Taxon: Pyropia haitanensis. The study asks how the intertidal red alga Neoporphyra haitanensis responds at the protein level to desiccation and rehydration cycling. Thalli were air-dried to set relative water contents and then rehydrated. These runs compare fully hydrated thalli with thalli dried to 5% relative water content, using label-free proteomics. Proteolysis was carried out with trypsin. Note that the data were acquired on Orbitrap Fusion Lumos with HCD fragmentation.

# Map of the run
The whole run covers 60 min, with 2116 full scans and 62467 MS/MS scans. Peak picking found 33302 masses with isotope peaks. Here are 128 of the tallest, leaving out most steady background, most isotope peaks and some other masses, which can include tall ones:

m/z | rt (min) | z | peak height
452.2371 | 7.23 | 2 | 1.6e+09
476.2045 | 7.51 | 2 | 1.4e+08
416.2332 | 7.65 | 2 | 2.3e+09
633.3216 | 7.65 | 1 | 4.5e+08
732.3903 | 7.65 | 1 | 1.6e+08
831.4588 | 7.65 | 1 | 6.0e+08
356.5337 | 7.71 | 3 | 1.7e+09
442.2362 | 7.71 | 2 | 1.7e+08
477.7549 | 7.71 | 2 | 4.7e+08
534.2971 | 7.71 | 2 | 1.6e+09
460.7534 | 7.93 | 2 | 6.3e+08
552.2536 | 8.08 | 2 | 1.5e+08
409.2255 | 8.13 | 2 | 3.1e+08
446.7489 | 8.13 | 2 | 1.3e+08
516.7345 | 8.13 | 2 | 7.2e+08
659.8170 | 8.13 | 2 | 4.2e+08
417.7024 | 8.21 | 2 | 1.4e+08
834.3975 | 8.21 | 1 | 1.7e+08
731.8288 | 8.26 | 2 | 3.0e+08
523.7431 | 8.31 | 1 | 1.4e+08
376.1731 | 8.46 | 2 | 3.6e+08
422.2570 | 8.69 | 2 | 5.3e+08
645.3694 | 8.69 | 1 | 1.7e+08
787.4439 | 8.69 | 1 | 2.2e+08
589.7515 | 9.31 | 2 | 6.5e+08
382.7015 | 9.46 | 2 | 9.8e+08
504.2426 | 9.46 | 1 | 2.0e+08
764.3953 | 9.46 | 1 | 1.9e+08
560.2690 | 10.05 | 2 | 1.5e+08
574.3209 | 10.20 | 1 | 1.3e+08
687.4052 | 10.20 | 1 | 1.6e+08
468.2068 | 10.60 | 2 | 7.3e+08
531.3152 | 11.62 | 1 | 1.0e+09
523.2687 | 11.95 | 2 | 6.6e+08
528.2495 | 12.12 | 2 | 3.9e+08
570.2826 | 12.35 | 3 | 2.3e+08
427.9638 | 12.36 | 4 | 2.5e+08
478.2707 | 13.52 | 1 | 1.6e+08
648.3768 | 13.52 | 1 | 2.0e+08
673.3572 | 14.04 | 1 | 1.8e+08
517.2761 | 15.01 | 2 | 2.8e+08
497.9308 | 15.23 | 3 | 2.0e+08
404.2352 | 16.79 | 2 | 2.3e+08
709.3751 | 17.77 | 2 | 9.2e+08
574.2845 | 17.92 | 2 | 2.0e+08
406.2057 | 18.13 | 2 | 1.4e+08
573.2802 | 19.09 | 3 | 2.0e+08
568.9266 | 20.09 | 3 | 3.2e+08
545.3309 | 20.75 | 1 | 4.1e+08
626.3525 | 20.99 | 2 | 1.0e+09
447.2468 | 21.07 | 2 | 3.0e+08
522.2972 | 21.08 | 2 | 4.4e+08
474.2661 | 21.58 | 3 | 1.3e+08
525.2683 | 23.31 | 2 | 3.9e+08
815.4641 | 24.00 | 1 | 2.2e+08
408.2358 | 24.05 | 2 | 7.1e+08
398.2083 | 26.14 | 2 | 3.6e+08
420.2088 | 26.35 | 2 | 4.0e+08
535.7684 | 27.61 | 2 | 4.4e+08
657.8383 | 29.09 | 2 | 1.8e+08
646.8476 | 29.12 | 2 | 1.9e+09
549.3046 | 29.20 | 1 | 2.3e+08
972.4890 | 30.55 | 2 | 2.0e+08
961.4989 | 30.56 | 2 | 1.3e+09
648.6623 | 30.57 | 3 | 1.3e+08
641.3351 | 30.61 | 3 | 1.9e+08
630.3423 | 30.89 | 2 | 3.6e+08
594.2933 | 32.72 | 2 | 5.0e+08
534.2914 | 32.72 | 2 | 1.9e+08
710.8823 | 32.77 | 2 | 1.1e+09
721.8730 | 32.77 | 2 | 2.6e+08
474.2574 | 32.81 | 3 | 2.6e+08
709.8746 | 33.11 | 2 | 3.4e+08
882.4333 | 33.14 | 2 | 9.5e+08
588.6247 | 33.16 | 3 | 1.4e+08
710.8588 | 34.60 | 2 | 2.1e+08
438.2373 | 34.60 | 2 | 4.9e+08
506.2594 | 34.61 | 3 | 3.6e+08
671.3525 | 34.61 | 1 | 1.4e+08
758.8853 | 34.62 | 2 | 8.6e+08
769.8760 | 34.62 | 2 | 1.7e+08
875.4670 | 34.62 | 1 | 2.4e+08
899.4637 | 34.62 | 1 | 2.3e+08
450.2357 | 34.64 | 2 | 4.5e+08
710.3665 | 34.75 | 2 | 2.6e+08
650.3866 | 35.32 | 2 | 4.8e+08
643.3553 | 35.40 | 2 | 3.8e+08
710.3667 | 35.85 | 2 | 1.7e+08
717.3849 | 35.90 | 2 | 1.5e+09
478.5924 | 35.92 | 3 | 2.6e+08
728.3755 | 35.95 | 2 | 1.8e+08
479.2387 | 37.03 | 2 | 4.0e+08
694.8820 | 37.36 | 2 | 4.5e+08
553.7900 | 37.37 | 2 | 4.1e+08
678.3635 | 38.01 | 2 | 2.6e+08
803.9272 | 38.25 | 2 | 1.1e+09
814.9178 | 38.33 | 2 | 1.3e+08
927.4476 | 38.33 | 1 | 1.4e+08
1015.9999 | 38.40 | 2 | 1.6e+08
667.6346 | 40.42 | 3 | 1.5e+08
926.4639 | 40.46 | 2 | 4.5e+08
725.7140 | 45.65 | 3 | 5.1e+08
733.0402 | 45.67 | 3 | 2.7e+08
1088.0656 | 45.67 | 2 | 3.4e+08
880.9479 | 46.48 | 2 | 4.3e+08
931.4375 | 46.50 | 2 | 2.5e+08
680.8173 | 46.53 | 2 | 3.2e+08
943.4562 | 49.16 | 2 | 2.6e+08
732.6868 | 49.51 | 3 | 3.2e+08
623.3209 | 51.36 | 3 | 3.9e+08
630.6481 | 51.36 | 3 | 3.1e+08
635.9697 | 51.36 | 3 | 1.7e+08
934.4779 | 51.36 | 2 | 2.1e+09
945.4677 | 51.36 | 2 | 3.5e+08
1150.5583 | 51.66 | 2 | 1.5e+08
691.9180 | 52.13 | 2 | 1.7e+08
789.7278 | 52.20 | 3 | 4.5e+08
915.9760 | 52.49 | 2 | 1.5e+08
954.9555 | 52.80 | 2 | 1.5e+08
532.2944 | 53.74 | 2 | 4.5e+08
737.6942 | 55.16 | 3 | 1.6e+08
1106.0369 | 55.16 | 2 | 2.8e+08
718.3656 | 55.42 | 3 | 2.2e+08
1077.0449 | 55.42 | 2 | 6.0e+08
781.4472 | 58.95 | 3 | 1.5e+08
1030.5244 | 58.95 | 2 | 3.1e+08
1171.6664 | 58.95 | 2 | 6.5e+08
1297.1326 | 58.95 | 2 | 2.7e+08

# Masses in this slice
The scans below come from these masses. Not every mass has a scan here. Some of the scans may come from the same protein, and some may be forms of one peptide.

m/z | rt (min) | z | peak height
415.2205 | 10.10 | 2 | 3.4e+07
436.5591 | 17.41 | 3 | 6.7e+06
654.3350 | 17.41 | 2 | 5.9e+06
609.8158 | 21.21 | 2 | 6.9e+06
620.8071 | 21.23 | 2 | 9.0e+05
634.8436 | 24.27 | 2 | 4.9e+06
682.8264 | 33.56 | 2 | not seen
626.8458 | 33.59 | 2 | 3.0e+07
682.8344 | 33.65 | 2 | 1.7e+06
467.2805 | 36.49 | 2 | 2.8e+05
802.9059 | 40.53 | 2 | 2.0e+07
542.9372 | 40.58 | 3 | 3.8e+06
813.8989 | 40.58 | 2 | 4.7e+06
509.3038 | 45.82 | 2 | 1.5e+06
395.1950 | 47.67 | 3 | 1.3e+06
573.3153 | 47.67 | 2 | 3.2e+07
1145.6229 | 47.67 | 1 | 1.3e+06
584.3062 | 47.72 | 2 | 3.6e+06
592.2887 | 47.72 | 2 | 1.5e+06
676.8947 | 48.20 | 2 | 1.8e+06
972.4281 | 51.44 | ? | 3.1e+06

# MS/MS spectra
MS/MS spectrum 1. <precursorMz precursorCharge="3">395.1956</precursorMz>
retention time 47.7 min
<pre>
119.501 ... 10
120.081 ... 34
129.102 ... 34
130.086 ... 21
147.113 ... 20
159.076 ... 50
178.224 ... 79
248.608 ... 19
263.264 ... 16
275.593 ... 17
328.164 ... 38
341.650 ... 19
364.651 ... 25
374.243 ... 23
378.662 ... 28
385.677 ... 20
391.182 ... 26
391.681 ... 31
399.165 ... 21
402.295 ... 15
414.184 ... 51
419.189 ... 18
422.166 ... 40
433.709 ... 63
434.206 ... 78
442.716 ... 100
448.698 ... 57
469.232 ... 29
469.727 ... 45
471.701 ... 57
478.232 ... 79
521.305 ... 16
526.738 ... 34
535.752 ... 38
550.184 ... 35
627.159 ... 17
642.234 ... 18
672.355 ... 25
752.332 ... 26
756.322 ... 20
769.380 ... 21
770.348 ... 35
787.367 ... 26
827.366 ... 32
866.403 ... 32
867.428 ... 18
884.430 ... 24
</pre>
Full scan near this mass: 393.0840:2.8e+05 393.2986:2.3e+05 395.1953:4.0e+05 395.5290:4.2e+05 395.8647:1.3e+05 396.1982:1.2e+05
Fragment matches: 147.113 y1, 374.243 y4, 521.305 y5, 787.367 y7, 884.430 y8, 442.716 y8++, 478.232 y9++, 535.752 y10++, 550.184 b5, 129.102 y1-H2O, 130.086 y1-NH3, 770.348 y7-NH3, 385.677 y7-NH3++, 866.403 y8-H2O, 433.709 y8-H2O++, 434.206 y8-NH3++, 469.232 y9-H2O++, 469.727 y9-NH3++, 526.738 y10-H2O++, 120.081 imm(F)
Peptide matches:
* LDAPDIFGAVK plus a calcium ion in place of two protons (+37.947 Da), site not determined - probable, 90%

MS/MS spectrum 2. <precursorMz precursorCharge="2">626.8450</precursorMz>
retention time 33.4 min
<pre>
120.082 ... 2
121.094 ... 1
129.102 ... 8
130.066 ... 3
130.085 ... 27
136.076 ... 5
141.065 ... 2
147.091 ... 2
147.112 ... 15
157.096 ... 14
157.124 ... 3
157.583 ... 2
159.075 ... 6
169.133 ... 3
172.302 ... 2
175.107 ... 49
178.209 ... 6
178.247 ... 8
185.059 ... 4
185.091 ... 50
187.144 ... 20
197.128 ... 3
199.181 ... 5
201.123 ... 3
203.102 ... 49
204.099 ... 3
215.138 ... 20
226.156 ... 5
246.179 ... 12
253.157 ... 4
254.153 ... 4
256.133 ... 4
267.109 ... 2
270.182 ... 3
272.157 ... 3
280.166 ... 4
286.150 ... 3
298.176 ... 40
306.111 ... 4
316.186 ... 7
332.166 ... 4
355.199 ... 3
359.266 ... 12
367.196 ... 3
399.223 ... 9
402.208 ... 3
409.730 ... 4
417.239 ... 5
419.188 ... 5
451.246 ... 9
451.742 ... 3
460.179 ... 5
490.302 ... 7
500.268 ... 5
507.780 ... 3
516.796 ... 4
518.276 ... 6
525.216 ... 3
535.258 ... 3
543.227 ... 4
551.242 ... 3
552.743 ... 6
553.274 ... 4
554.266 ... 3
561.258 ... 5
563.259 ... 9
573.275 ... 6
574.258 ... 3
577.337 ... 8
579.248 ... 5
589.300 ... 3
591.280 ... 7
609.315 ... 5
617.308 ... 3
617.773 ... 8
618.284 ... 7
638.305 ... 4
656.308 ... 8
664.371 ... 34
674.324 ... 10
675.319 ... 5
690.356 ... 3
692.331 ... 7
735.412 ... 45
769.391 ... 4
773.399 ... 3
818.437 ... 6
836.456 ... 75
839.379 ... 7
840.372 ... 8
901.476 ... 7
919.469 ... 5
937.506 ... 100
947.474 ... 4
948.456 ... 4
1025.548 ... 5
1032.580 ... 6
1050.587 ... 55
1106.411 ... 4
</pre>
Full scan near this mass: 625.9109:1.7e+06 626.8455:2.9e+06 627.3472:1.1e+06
Fragment matches: 147.112 y1, 246.179 y2, 359.266 y3, 490.302 y4, 577.337 y5, 664.371 y6, 735.412 y7, 836.456 y8, 937.506 y9, 1050.587 y10, 203.102 b2, 316.186 b3, 417.239 b4, 518.276 b5, 129.102 y1-H2O, 130.085 y1-NH3, 818.437 y8-H2O, 409.730 y8-H2O++, 1032.580 y10-H2O, 516.796 y10-H2O++, 185.091 b2-H2O, 298.176 b3-H2O, 399.223 b4-H2O, 500.268 b5-H2O, 175.107 a2, 141.065 int. AS-H2O, 159.075 int. AS, 187.144 int. TL-CO, 197.128 int. TL-H2O, 215.138 int. TL, 306.111 int. SSM, 332.166 int. SML
Peptide matches:
* TTLTTASSMLVK - secure, 99%

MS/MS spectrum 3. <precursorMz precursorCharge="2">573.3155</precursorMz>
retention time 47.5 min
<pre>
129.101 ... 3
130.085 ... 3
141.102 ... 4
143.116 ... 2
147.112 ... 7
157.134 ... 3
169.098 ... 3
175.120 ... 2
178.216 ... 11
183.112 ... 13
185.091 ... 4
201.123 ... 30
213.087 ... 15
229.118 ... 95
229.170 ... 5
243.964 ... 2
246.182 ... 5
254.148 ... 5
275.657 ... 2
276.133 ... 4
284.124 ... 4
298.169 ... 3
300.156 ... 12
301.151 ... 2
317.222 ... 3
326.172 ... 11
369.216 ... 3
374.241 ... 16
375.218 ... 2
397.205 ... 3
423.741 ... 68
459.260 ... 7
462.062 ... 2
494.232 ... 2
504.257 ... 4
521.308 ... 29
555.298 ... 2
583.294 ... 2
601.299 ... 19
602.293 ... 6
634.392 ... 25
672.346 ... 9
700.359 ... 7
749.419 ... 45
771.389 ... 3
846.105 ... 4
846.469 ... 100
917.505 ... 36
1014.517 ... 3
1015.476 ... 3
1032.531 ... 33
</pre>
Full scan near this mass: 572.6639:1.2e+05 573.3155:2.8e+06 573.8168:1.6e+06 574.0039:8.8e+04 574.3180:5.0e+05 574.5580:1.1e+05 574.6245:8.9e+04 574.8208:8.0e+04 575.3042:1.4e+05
Compared with scan 1, this peptide measures about 37.95 Da lighter. Recurring here: that scan's y1, y4 and y5. Shifted by that mass, divided by the ion's charge: that scan's y7 to 749.419, y8 to 846.469, y8++ to 423.741, y9++ to 459.260.
Fragment matches: 147.112 y1, 246.182 y2, 317.222 y3, 374.241 y4, 521.308 y5, 634.392 y6, 749.419 y7, 375.218 y7++, 846.469 y8, 423.741 y8++, 917.505 y9, 459.260 y9++, 1032.531 y10, 229.118 b2, 300.156 b3, 397.205 b4, 129.101 y1-H2O, 130.085 y1-NH3, 1014.517 y10-H2O, 494.232 b5-H2O, 201.123 a2, 369.216 a4, 141.102 int. AP-CO, 169.098 int. AP, 185.091 int. PD-CO, 213.087 int. PD, 276.133 int. FGA, 284.124 int. DAP, 326.172 int. PDI, 601.299 int. PDIFGA
Peptide matches:
* LDAPDIFGAVK - secure, 99%

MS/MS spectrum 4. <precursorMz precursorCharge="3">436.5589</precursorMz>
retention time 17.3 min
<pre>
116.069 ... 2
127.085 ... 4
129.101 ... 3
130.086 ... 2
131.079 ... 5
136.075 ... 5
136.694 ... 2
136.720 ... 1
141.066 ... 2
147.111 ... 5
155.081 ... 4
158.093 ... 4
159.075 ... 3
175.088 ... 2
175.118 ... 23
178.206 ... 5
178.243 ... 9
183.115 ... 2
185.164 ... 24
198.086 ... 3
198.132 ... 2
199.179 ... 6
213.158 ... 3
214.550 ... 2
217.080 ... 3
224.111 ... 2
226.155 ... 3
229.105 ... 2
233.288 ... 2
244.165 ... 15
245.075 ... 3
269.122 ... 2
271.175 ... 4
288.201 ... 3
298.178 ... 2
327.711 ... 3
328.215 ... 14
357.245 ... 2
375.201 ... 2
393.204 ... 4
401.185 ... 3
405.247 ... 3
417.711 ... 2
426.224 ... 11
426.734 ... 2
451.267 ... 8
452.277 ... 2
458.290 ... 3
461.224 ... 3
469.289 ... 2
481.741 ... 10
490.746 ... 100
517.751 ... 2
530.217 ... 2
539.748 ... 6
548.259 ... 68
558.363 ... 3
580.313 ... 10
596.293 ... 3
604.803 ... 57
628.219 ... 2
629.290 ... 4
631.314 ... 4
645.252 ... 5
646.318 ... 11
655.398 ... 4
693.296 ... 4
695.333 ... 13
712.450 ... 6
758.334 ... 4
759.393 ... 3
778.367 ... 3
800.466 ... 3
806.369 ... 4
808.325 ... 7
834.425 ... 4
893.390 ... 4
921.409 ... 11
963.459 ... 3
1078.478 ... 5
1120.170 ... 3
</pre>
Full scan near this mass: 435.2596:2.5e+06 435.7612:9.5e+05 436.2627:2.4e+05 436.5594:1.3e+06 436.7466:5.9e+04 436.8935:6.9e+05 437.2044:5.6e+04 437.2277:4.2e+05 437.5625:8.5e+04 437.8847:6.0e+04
Fragment matches: 175.118 y1, 288.201 y2, 451.267 y3, 580.313 y4, 695.333 y5, 426.224 y6++, 490.746 y7++, 548.259 y8++, 604.803 y9++, 213.158 b2, 158.093 y1-NH3, 271.175 y2-NH3, 834.425 y6-NH3, 417.711 y6-NH3++, 963.459 y7-NH3, 481.741 y7-H2O++, 1078.478 y8-NH3, 539.748 y8-NH3++, 596.293 b5-NH3, 185.164 a2, 245.075 int. DE, 136.075 imm(Y)
Peptide matches:
* VLDERDEYIR - secure, 99%

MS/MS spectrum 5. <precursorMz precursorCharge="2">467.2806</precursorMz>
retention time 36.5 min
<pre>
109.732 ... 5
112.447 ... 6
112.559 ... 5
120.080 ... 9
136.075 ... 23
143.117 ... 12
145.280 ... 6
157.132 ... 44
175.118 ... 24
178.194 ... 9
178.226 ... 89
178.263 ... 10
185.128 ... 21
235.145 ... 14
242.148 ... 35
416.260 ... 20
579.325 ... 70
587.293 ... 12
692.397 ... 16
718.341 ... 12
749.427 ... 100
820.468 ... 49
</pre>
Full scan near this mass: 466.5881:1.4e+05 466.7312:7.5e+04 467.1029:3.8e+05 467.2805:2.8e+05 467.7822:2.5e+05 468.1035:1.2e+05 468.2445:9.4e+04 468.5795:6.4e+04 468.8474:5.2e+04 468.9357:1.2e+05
Fragment matches: 175.118 y1, 416.260 y4, 579.325 y5, 692.397 y6, 749.427 y7, 820.468 y8, 185.128 b2, 242.148 b3, 157.132 a2, 136.075 imm(Y)
Peptide matches:
* LAGLYALGR - secure, 99%

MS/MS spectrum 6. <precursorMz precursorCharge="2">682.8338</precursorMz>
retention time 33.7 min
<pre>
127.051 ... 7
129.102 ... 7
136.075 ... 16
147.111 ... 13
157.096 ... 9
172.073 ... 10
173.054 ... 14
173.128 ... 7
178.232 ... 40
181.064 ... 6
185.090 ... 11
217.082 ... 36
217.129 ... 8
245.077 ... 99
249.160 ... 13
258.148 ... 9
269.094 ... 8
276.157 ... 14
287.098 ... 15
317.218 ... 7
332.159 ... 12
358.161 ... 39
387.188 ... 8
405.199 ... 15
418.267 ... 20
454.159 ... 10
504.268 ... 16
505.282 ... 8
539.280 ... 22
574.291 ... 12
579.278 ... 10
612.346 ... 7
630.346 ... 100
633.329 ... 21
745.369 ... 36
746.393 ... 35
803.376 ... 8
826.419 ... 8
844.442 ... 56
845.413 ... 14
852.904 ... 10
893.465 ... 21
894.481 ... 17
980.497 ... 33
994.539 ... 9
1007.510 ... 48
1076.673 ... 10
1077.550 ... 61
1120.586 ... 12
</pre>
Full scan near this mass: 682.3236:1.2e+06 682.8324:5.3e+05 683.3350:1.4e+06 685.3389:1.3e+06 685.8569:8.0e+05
Fragment matches: 147.111 y1, 317.218 y3, 418.267 y4, 630.346 y6, 745.369 y7, 844.442 y8, 1007.510 y9, 1120.586 y10, 245.077 b2, 358.161 b3, 129.102 y1-H2O, 612.346 y6-H2O, 826.419 y8-H2O, 217.082 a2, 387.188 int. DTGL, 136.075 imm(Y)
Peptide matches:
* DELYVDPDTGLK - secure, 99%

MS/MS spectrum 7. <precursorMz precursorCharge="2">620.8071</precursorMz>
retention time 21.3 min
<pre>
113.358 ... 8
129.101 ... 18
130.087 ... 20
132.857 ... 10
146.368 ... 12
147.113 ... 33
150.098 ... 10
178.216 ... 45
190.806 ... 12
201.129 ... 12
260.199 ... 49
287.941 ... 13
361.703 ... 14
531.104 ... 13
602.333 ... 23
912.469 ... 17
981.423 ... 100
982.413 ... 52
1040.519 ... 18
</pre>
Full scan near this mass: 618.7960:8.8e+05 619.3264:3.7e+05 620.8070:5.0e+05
Fragment matches: 147.113 y1, 260.199 y2, 912.469 y8, 1040.519 y9, 981.423 b9, 129.101 y1-H2O, 130.087 y1-NH3
Peptide matches:
* EAQSIVSEDIK + a sodium ion in place of a proton (+21.982 Da) (site open) - uncertain, 40%

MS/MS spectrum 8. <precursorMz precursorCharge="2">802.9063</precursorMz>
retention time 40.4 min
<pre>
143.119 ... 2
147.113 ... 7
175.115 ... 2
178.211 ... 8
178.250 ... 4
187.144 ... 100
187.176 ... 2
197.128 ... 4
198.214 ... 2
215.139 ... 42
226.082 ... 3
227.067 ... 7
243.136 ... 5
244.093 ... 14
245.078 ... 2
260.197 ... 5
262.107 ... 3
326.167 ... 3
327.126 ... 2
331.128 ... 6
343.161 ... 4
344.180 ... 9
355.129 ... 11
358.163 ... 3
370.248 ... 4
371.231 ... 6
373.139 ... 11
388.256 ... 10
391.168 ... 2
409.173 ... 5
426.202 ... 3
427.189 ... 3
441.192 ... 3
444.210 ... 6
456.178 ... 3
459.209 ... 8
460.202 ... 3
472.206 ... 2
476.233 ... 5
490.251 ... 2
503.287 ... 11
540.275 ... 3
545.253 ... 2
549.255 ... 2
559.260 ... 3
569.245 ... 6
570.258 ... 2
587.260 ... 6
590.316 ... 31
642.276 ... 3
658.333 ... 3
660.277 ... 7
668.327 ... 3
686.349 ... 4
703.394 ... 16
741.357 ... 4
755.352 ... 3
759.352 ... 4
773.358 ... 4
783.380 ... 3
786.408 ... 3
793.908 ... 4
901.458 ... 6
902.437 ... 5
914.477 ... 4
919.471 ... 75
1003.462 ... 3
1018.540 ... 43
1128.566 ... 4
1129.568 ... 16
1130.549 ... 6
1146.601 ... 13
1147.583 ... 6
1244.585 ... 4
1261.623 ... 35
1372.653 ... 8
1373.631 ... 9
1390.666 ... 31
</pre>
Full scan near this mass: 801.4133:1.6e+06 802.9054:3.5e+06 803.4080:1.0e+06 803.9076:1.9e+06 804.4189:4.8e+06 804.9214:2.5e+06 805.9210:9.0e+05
Fragment matches: 147.113 y1, 260.197 y2, 388.256 y3, 503.287 y4, 590.316 y5, 703.394 y6, 919.471 y8, 1018.540 y9, 1146.601 y10, 1261.623 y11, 1390.666 y12, 215.139 b2, 344.180 b3, 459.209 b4, 587.260 b5, 371.231 y3-NH3, 901.458 y8-H2O, 902.437 y8-NH3, 1129.568 y10-NH3, 1244.585 y11-NH3, 1372.653 y12-H2O, 1373.631 y12-NH3, 197.128 b2-H2O, 326.167 b3-H2O, 441.192 b4-H2O, 668.327 b6-H2O, 187.144 a2, 793.908 precursor-H2O++, 227.067 int. ED-H2O, 243.136 int. LE, 244.093 int. DQ, 245.078 int. ED, 343.161 int. DQV, 358.163 int. LED, 444.210 int. QVDT, 472.206 int. EDQV
Peptide matches:
* TLEDQVDTLSDQIK - secure, 99%

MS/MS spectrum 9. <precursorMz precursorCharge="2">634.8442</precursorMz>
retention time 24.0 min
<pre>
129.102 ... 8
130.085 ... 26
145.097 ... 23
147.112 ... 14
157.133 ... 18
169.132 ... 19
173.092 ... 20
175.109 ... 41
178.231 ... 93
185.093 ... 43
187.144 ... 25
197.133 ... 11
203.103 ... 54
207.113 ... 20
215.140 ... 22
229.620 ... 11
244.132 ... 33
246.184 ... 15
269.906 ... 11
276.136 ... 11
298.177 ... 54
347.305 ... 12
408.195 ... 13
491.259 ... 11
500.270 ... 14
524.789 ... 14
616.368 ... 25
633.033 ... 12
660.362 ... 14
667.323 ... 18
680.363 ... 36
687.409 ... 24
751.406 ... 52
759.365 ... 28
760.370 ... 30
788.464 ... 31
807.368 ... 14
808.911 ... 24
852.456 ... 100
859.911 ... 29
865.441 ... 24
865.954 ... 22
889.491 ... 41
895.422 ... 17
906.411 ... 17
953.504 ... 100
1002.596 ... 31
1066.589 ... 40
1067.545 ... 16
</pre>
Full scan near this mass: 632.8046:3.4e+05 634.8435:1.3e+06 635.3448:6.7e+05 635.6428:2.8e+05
Against scan 2, this peptide measures about 16.00 Da heavier. Recurring here: that scan's b2, y1 and y2. Moved by the same mass: scan 2's y6 to 680.363, y7 to 751.406, y8 to 852.456, y9 to 953.504, y10 to 1066.589.
Fragment matches: 147.112 y1, 246.184 y2, 680.363 y6, 751.406 y7, 852.456 y8, 953.504 y9, 1066.589 y10, 203.103 b2, 129.102 y1-H2O, 130.085 y1-NH3, 616.368 y6-CH4SO, 687.409 y7-CH4SO, 1002.596 y10-CH4SO, 524.789 y10-H2O++, 185.093 b2-H2O, 298.177 b3-H2O, 500.270 b5-H2O, 175.109 a2, 145.097 int. TA-CO, 173.092 int. TA, 187.144 int. TL-CO, 215.140 int. TL
Peptide matches:
* TTLTTASSM[Oxidation]LVK - secure, 99%

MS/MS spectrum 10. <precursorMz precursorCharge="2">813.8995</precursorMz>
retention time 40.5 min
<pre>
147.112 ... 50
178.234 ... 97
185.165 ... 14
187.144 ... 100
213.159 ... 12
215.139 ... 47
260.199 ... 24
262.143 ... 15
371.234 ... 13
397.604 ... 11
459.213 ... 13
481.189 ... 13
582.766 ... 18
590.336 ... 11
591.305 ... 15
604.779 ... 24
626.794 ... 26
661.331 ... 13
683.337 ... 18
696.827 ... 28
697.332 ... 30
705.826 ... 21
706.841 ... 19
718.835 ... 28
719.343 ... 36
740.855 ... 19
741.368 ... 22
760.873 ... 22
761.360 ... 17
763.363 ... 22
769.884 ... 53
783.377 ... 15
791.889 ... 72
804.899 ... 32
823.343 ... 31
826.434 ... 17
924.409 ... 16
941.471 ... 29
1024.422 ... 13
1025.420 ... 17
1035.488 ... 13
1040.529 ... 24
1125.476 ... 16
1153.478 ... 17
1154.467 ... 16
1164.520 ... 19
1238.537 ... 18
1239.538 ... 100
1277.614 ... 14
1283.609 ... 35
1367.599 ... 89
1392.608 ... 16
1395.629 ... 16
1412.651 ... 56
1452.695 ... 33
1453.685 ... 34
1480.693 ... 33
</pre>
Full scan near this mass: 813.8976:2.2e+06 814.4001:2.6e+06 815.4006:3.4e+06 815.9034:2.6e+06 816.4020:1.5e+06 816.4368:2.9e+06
Against scan 8, the neutral mass is about 21.99 Da heavier. Shared peaks include scan 8's b2, b4, y1 and y2. Moved by the same mass: scan 8's y8 to 941.471, y9 to 1040.529, y11 to 1283.609, y12 to 1412.651.
Fragment matches: 147.112 y1, 260.199 y2, 941.471 y8, 1040.529 y9, 1283.609 y11, 1412.651 y12, 706.841 y12++, 763.363 y13++, 215.139 b2, 459.213 b4, 823.343 b7, 924.409 b8, 1239.538 b11, 1367.599 b12, 1480.693 b13, 371.234 y3-NH3, 1395.629 y12-NH3, 187.144 a2, 1452.695 a13, 804.899 precursor-H2O++
Peptide matches:
* TLEDQVDTLSDQIK plus a sodium ion in place of a proton (+21.982 Da), site not determined - probable, 90%

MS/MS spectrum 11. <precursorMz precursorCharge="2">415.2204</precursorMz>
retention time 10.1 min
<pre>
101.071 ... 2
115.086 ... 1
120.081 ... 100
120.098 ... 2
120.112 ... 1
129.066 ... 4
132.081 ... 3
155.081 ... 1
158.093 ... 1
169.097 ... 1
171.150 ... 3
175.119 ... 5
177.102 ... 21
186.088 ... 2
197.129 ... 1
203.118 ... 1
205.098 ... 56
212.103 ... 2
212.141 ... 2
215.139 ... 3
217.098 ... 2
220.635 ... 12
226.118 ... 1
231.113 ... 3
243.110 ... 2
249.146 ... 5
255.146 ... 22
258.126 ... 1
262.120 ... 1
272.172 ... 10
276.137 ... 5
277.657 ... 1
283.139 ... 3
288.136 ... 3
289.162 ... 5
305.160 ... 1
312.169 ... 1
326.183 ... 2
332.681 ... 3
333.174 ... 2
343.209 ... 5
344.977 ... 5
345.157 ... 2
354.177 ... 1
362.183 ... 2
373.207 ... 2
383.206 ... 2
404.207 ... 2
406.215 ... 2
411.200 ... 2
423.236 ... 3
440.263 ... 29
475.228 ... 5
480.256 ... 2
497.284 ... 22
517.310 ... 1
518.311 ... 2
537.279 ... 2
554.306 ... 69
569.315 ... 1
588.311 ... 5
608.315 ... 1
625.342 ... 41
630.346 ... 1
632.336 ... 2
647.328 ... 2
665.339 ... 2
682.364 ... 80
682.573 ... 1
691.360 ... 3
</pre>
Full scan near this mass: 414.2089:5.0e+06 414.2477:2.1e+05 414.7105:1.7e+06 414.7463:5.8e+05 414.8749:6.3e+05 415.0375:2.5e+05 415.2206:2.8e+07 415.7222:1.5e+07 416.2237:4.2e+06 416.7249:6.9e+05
Fragment matches: 175.119 y1, 272.172 y2, 343.209 y3, 440.263 y4, 220.635 y4++, 497.284 y5, 249.146 y5++, 554.306 y6, 277.657 y6++, 625.342 y7, 682.364 y8, 205.098 b2, 276.137 b3, 158.093 y1-NH3, 255.146 y2-NH3, 326.183 y3-NH3, 423.236 y4-NH3, 480.256 y5-NH3, 537.279 y6-NH3, 608.315 y7-NH3, 665.339 y8-NH3, 333.174 y8-NH3++, 258.126 b3-H2O, 177.102 a2, 406.215 precursor-H2O++, 101.071 int. GA-CO, 129.066 int. GA, 155.081 int. GP, 169.097 int. PA, 186.088 int. GAG, 212.103 int. GGP, 226.118 int. GPA, 243.110 int. GAGG, 283.139 int. AGGP, 120.081 imm(F)
Peptide matches:
* FGAGGPAPR - secure, 99%

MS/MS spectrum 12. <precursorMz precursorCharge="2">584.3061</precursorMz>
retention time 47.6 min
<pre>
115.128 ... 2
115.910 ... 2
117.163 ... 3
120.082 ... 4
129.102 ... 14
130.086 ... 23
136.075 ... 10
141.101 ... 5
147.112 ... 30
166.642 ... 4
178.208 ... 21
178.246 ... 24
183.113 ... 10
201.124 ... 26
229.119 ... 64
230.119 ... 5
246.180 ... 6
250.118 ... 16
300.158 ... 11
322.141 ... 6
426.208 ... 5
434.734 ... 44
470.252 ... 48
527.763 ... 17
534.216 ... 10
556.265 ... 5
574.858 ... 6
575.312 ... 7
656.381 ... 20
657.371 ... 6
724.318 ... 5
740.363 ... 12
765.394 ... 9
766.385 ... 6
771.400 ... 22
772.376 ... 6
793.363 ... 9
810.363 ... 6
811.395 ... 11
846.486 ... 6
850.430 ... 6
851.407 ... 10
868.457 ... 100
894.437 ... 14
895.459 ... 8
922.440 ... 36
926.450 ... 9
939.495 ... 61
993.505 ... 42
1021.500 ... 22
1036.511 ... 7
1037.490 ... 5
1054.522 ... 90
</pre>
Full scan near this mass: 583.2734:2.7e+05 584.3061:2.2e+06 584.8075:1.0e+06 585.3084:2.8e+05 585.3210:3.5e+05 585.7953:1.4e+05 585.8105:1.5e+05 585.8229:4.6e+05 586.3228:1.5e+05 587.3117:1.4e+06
Against scan 3, the neutral mass is about 21.98 Da heavier. Recurring here: that scan's b2, b3, y1 and y2. Shifted by that mass, divided by the ion's charge: scan 3's y7 to 771.400, y8 to 868.457, y8++ to 434.734, y9 to 939.495, y9++ to 470.252.
Fragment matches: 147.112 y1, 246.180 y2, 771.400 y7, 868.457 y8, 434.734 y8++, 939.495 y9, 470.252 y9++, 1054.522 y10, 527.763 y10++, 229.119 b2, 300.158 b3, 534.216 b5, 851.407 b8, 922.440 b9, 1021.500 b10, 129.102 y1-H2O, 130.086 y1-NH3, 850.430 y8-H2O, 1036.511 y10-H2O, 1037.490 y10-NH3, 201.124 a2, 894.437 a9, 993.505 a10, 120.082 imm(F)
Peptide matches:
* LDAPDIFGAVK with a sodium ion in place of a proton (+21.982 Da); the site is not settled - probable, 90%

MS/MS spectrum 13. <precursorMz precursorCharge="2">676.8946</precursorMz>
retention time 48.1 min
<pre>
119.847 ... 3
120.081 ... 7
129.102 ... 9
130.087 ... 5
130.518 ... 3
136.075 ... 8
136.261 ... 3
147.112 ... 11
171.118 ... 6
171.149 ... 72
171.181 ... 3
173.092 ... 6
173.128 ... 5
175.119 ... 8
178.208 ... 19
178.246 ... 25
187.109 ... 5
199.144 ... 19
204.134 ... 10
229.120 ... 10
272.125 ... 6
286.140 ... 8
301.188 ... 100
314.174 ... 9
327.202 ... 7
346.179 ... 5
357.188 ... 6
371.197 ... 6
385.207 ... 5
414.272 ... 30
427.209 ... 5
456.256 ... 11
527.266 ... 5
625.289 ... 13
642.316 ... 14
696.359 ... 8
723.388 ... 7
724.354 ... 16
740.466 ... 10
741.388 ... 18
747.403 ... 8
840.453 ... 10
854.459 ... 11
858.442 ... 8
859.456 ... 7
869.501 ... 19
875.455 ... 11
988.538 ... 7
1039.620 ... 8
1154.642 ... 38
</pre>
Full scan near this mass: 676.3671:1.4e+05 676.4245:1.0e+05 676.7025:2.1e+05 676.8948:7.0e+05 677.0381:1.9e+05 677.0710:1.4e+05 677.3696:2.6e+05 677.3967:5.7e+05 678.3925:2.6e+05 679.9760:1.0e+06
Fragment matches: 147.112 y1, 204.134 y2, 301.188 y3, 414.272 y4, 740.466 y7, 869.501 y8, 1039.620 y10, 1154.642 y11, 199.144 b2, 314.174 b3, 371.197 b4, 840.453 b8, 129.102 y1-H2O, 130.087 y1-NH3, 187.109 y2-NH3, 171.149 a2, 272.125 int. VDG, 286.140 int. DGL, 327.202 int. NLV, 385.207 int. VDGL
Peptide matches:
* VVDGLENLVLPGK - secure, 99%

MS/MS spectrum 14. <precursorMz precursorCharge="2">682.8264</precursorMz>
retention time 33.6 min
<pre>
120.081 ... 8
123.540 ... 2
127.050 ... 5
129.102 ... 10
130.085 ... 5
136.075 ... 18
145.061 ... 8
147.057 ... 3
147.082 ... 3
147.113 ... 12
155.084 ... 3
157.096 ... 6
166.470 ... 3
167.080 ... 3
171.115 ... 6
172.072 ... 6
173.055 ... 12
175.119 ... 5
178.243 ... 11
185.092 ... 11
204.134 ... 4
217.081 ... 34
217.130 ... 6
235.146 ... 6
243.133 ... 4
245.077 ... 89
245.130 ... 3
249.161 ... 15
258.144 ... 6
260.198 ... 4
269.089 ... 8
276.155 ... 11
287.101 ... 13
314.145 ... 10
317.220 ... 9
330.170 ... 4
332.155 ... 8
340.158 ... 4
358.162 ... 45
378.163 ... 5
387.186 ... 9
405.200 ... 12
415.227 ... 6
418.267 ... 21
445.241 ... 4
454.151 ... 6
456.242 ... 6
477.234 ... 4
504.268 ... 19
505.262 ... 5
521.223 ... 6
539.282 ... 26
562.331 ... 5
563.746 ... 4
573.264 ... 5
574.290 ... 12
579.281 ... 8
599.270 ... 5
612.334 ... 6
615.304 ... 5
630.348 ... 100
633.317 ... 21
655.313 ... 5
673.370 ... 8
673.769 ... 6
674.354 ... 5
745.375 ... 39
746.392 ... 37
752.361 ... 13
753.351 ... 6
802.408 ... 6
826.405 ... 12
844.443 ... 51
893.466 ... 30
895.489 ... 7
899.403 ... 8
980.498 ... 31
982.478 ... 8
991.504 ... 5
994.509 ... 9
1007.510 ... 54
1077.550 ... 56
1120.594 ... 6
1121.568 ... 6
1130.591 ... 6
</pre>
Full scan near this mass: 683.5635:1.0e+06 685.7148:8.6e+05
Same precursor as scan 6 and at about the same time. Shared peaks include that scan's y1, y3, y4, y6, y7, y8, y9 and y10.
Fragment matches: 147.113 y1, 260.198 y2, 317.220 y3, 418.267 y4, 630.348 y6, 745.375 y7, 844.443 y8, 1007.510 y9, 1120.594 y10, 245.077 b2, 358.162 b3, 521.223 b4, 129.102 y1-H2O, 130.085 y1-NH3, 612.334 y6-H2O, 217.081 a2, 330.170 a3, 171.115 int. GL, 243.133 int. EL, 387.186 int. DTGL, 136.075 imm(Y)
Peptide matches:
* DELYVDPDTGLK - probable, 90%

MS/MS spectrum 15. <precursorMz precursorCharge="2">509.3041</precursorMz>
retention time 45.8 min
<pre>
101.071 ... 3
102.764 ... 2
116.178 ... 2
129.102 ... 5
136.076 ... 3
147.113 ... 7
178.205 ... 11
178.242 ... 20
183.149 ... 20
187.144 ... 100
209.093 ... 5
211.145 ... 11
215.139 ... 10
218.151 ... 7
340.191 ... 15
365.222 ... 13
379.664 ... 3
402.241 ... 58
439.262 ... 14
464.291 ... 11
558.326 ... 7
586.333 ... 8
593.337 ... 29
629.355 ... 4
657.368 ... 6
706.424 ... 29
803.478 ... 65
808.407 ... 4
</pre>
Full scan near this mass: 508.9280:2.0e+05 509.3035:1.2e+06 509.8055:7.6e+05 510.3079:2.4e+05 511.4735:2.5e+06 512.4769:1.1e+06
Fragment matches: 147.113 y1, 218.151 y2, 365.222 y3, 464.291 y4, 593.337 y5, 706.424 y6, 803.478 y7, 402.241 y7++, 215.139 b2, 187.144 a2, 211.145 int. IP, 340.191 int. PLE, 439.262 int. PLEV, 586.333 int. PLEVF, 657.368 int. PLEVFA
Peptide matches:
* TIPLEVFAK - secure, 99%

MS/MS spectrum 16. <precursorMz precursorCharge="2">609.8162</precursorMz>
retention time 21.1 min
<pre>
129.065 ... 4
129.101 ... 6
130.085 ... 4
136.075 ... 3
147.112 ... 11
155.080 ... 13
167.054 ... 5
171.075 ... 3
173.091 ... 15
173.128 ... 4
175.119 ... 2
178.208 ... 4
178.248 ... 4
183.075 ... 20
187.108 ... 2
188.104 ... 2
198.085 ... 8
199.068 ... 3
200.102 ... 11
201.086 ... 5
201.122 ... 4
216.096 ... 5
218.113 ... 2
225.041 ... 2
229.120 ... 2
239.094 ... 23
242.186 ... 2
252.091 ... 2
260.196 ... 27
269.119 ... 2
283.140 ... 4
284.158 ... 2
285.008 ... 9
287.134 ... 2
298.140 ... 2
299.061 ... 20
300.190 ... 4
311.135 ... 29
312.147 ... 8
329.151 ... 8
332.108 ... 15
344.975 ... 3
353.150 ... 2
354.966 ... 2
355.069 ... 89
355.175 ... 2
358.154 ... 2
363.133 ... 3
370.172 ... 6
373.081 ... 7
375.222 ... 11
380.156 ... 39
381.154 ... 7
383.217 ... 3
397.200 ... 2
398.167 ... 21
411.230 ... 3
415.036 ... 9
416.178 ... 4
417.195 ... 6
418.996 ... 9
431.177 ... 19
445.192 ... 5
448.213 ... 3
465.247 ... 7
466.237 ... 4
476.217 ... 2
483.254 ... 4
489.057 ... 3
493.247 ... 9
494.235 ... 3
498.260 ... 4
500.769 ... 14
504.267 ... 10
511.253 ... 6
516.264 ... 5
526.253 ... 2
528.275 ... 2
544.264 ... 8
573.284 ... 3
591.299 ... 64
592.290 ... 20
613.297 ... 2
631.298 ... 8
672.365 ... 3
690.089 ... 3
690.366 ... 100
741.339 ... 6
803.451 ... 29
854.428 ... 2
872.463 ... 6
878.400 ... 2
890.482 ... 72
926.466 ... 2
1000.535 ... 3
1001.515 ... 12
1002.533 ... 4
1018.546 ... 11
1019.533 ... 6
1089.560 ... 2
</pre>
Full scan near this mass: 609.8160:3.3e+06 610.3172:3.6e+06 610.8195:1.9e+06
Fragment matches: 147.112 y1, 260.196 y2, 375.222 y3, 504.267 y4, 591.299 y5, 690.366 y6, 803.451 y7, 890.482 y8, 1018.546 y9, 201.086 b2, 329.151 b3, 416.178 b4, 129.101 y1-H2O, 130.085 y1-NH3, 242.186 y2-H2O, 573.284 y5-H2O, 672.365 y6-H2O, 872.463 y8-H2O, 1000.535 y9-H2O, 1001.515 y9-NH3, 500.769 y9-H2O++, 183.075 b2-H2O, 311.135 b3-H2O, 398.167 b4-H2O, 511.253 b5-H2O, 173.091 a2, 173.128 int. SI-CO, 187.108 int. VS, 188.104 int. QS-CO, 198.085 int. QS-H2O, 200.102 int. AQ, 201.122 int. SI, 216.096 int. QS, 229.120 int. DI, 287.134 int. AQS, 300.190 int. SIV, 332.108 int. SED, 431.177 int. VSED, 445.192 int. SEDI
Peptide matches:
* EAQSIVSEDIK - secure, 99%

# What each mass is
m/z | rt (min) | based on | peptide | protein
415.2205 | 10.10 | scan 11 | FGAGGPAPR | Uncharacterized protein (A0ACC3BIX4)
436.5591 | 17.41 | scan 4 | VLDERDEYIR | atpG
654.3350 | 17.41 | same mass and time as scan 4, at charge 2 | VLDERDEYIR | atpG
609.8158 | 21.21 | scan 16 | EAQSIVSEDIK | atpG
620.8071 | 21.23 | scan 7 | EAQSIVSEDIK with a sodium ion in place of a proton (+21.982 Da); the site is not settled (only a guess) | atpG, if the peptide is right
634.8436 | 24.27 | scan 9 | TTLTTASSM[Oxidation]LVK | atpG
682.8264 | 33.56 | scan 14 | DELYVDPDTGLK | Uncharacterized protein (A0ACC3CAT4)
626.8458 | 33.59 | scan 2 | TTLTTASSMLVK | atpG
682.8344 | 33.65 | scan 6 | DELYVDPDTGLK | Uncharacterized protein (A0ACC3CAT4)
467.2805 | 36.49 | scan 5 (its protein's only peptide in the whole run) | LAGLYALGR | Uncharacterized protein (A0ACC3C5J4) (rests on one peptide)
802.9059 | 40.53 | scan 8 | TLEDQVDTLSDQIK | atpG
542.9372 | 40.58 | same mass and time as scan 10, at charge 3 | TLEDQVDTLSDQIK with a sodium ion in place of a proton (+21.982 Da) (unlocalised) | atpG
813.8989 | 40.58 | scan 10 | TLEDQVDTLSDQIK + a sodium ion in place of a proton (+21.982 Da) (site open) | atpG
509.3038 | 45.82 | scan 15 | TIPLEVFAK | Uncharacterized protein (A0ACC3CAT4)
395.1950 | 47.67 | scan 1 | LDAPDIFGAVK plus a calcium ion in place of two protons (+37.947 Da), site not determined | Uncharacterized protein (A0ACC3BIX4)
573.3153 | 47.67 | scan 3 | LDAPDIFGAVK | Uncharacterized protein (A0ACC3BIX4)
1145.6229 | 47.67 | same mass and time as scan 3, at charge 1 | LDAPDIFGAVK | Uncharacterized protein (A0ACC3BIX4)
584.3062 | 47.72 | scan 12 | LDAPDIFGAVK, carrying a sodium ion in place of a proton (+21.982 Da) at an undetermined site | Uncharacterized protein (A0ACC3BIX4)
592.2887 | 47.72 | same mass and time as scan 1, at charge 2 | LDAPDIFGAVK with a calcium ion in place of two protons (+37.947 Da); the site is not settled | Uncharacterized protein (A0ACC3BIX4)
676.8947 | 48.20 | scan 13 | VVDGLENLVLPGK | Uncharacterized protein (A0ACC3CAT4)
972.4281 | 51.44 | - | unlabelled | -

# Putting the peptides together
- Scans 1, 3, 11 and 12: 2 peptides of Uncharacterized protein (I4F81_000523, A0ACC3BIX4, Pyropia yezoensis). These scans cover residues 130-138 and 142-152 of its 194 residues.
- Scans 2, 4, 8, 9, 10 and 16: 4 peptides of ATP synthase subunit b', chloroplastic (atpG, M9PQX2, Pyropia haitanensis). These scans cover residues 48-69, 98-108 and 135-148 of its 159 residues. Scan 7 may belong here too.
- Scans 6, 13, 14 and 15: 3 peptides of Uncharacterized protein (I4F81_009712, A0ACC3CAT4, Pyropia yezoensis). These scans cover residues 342-353, 355-363 and 458-470 of its 473 residues.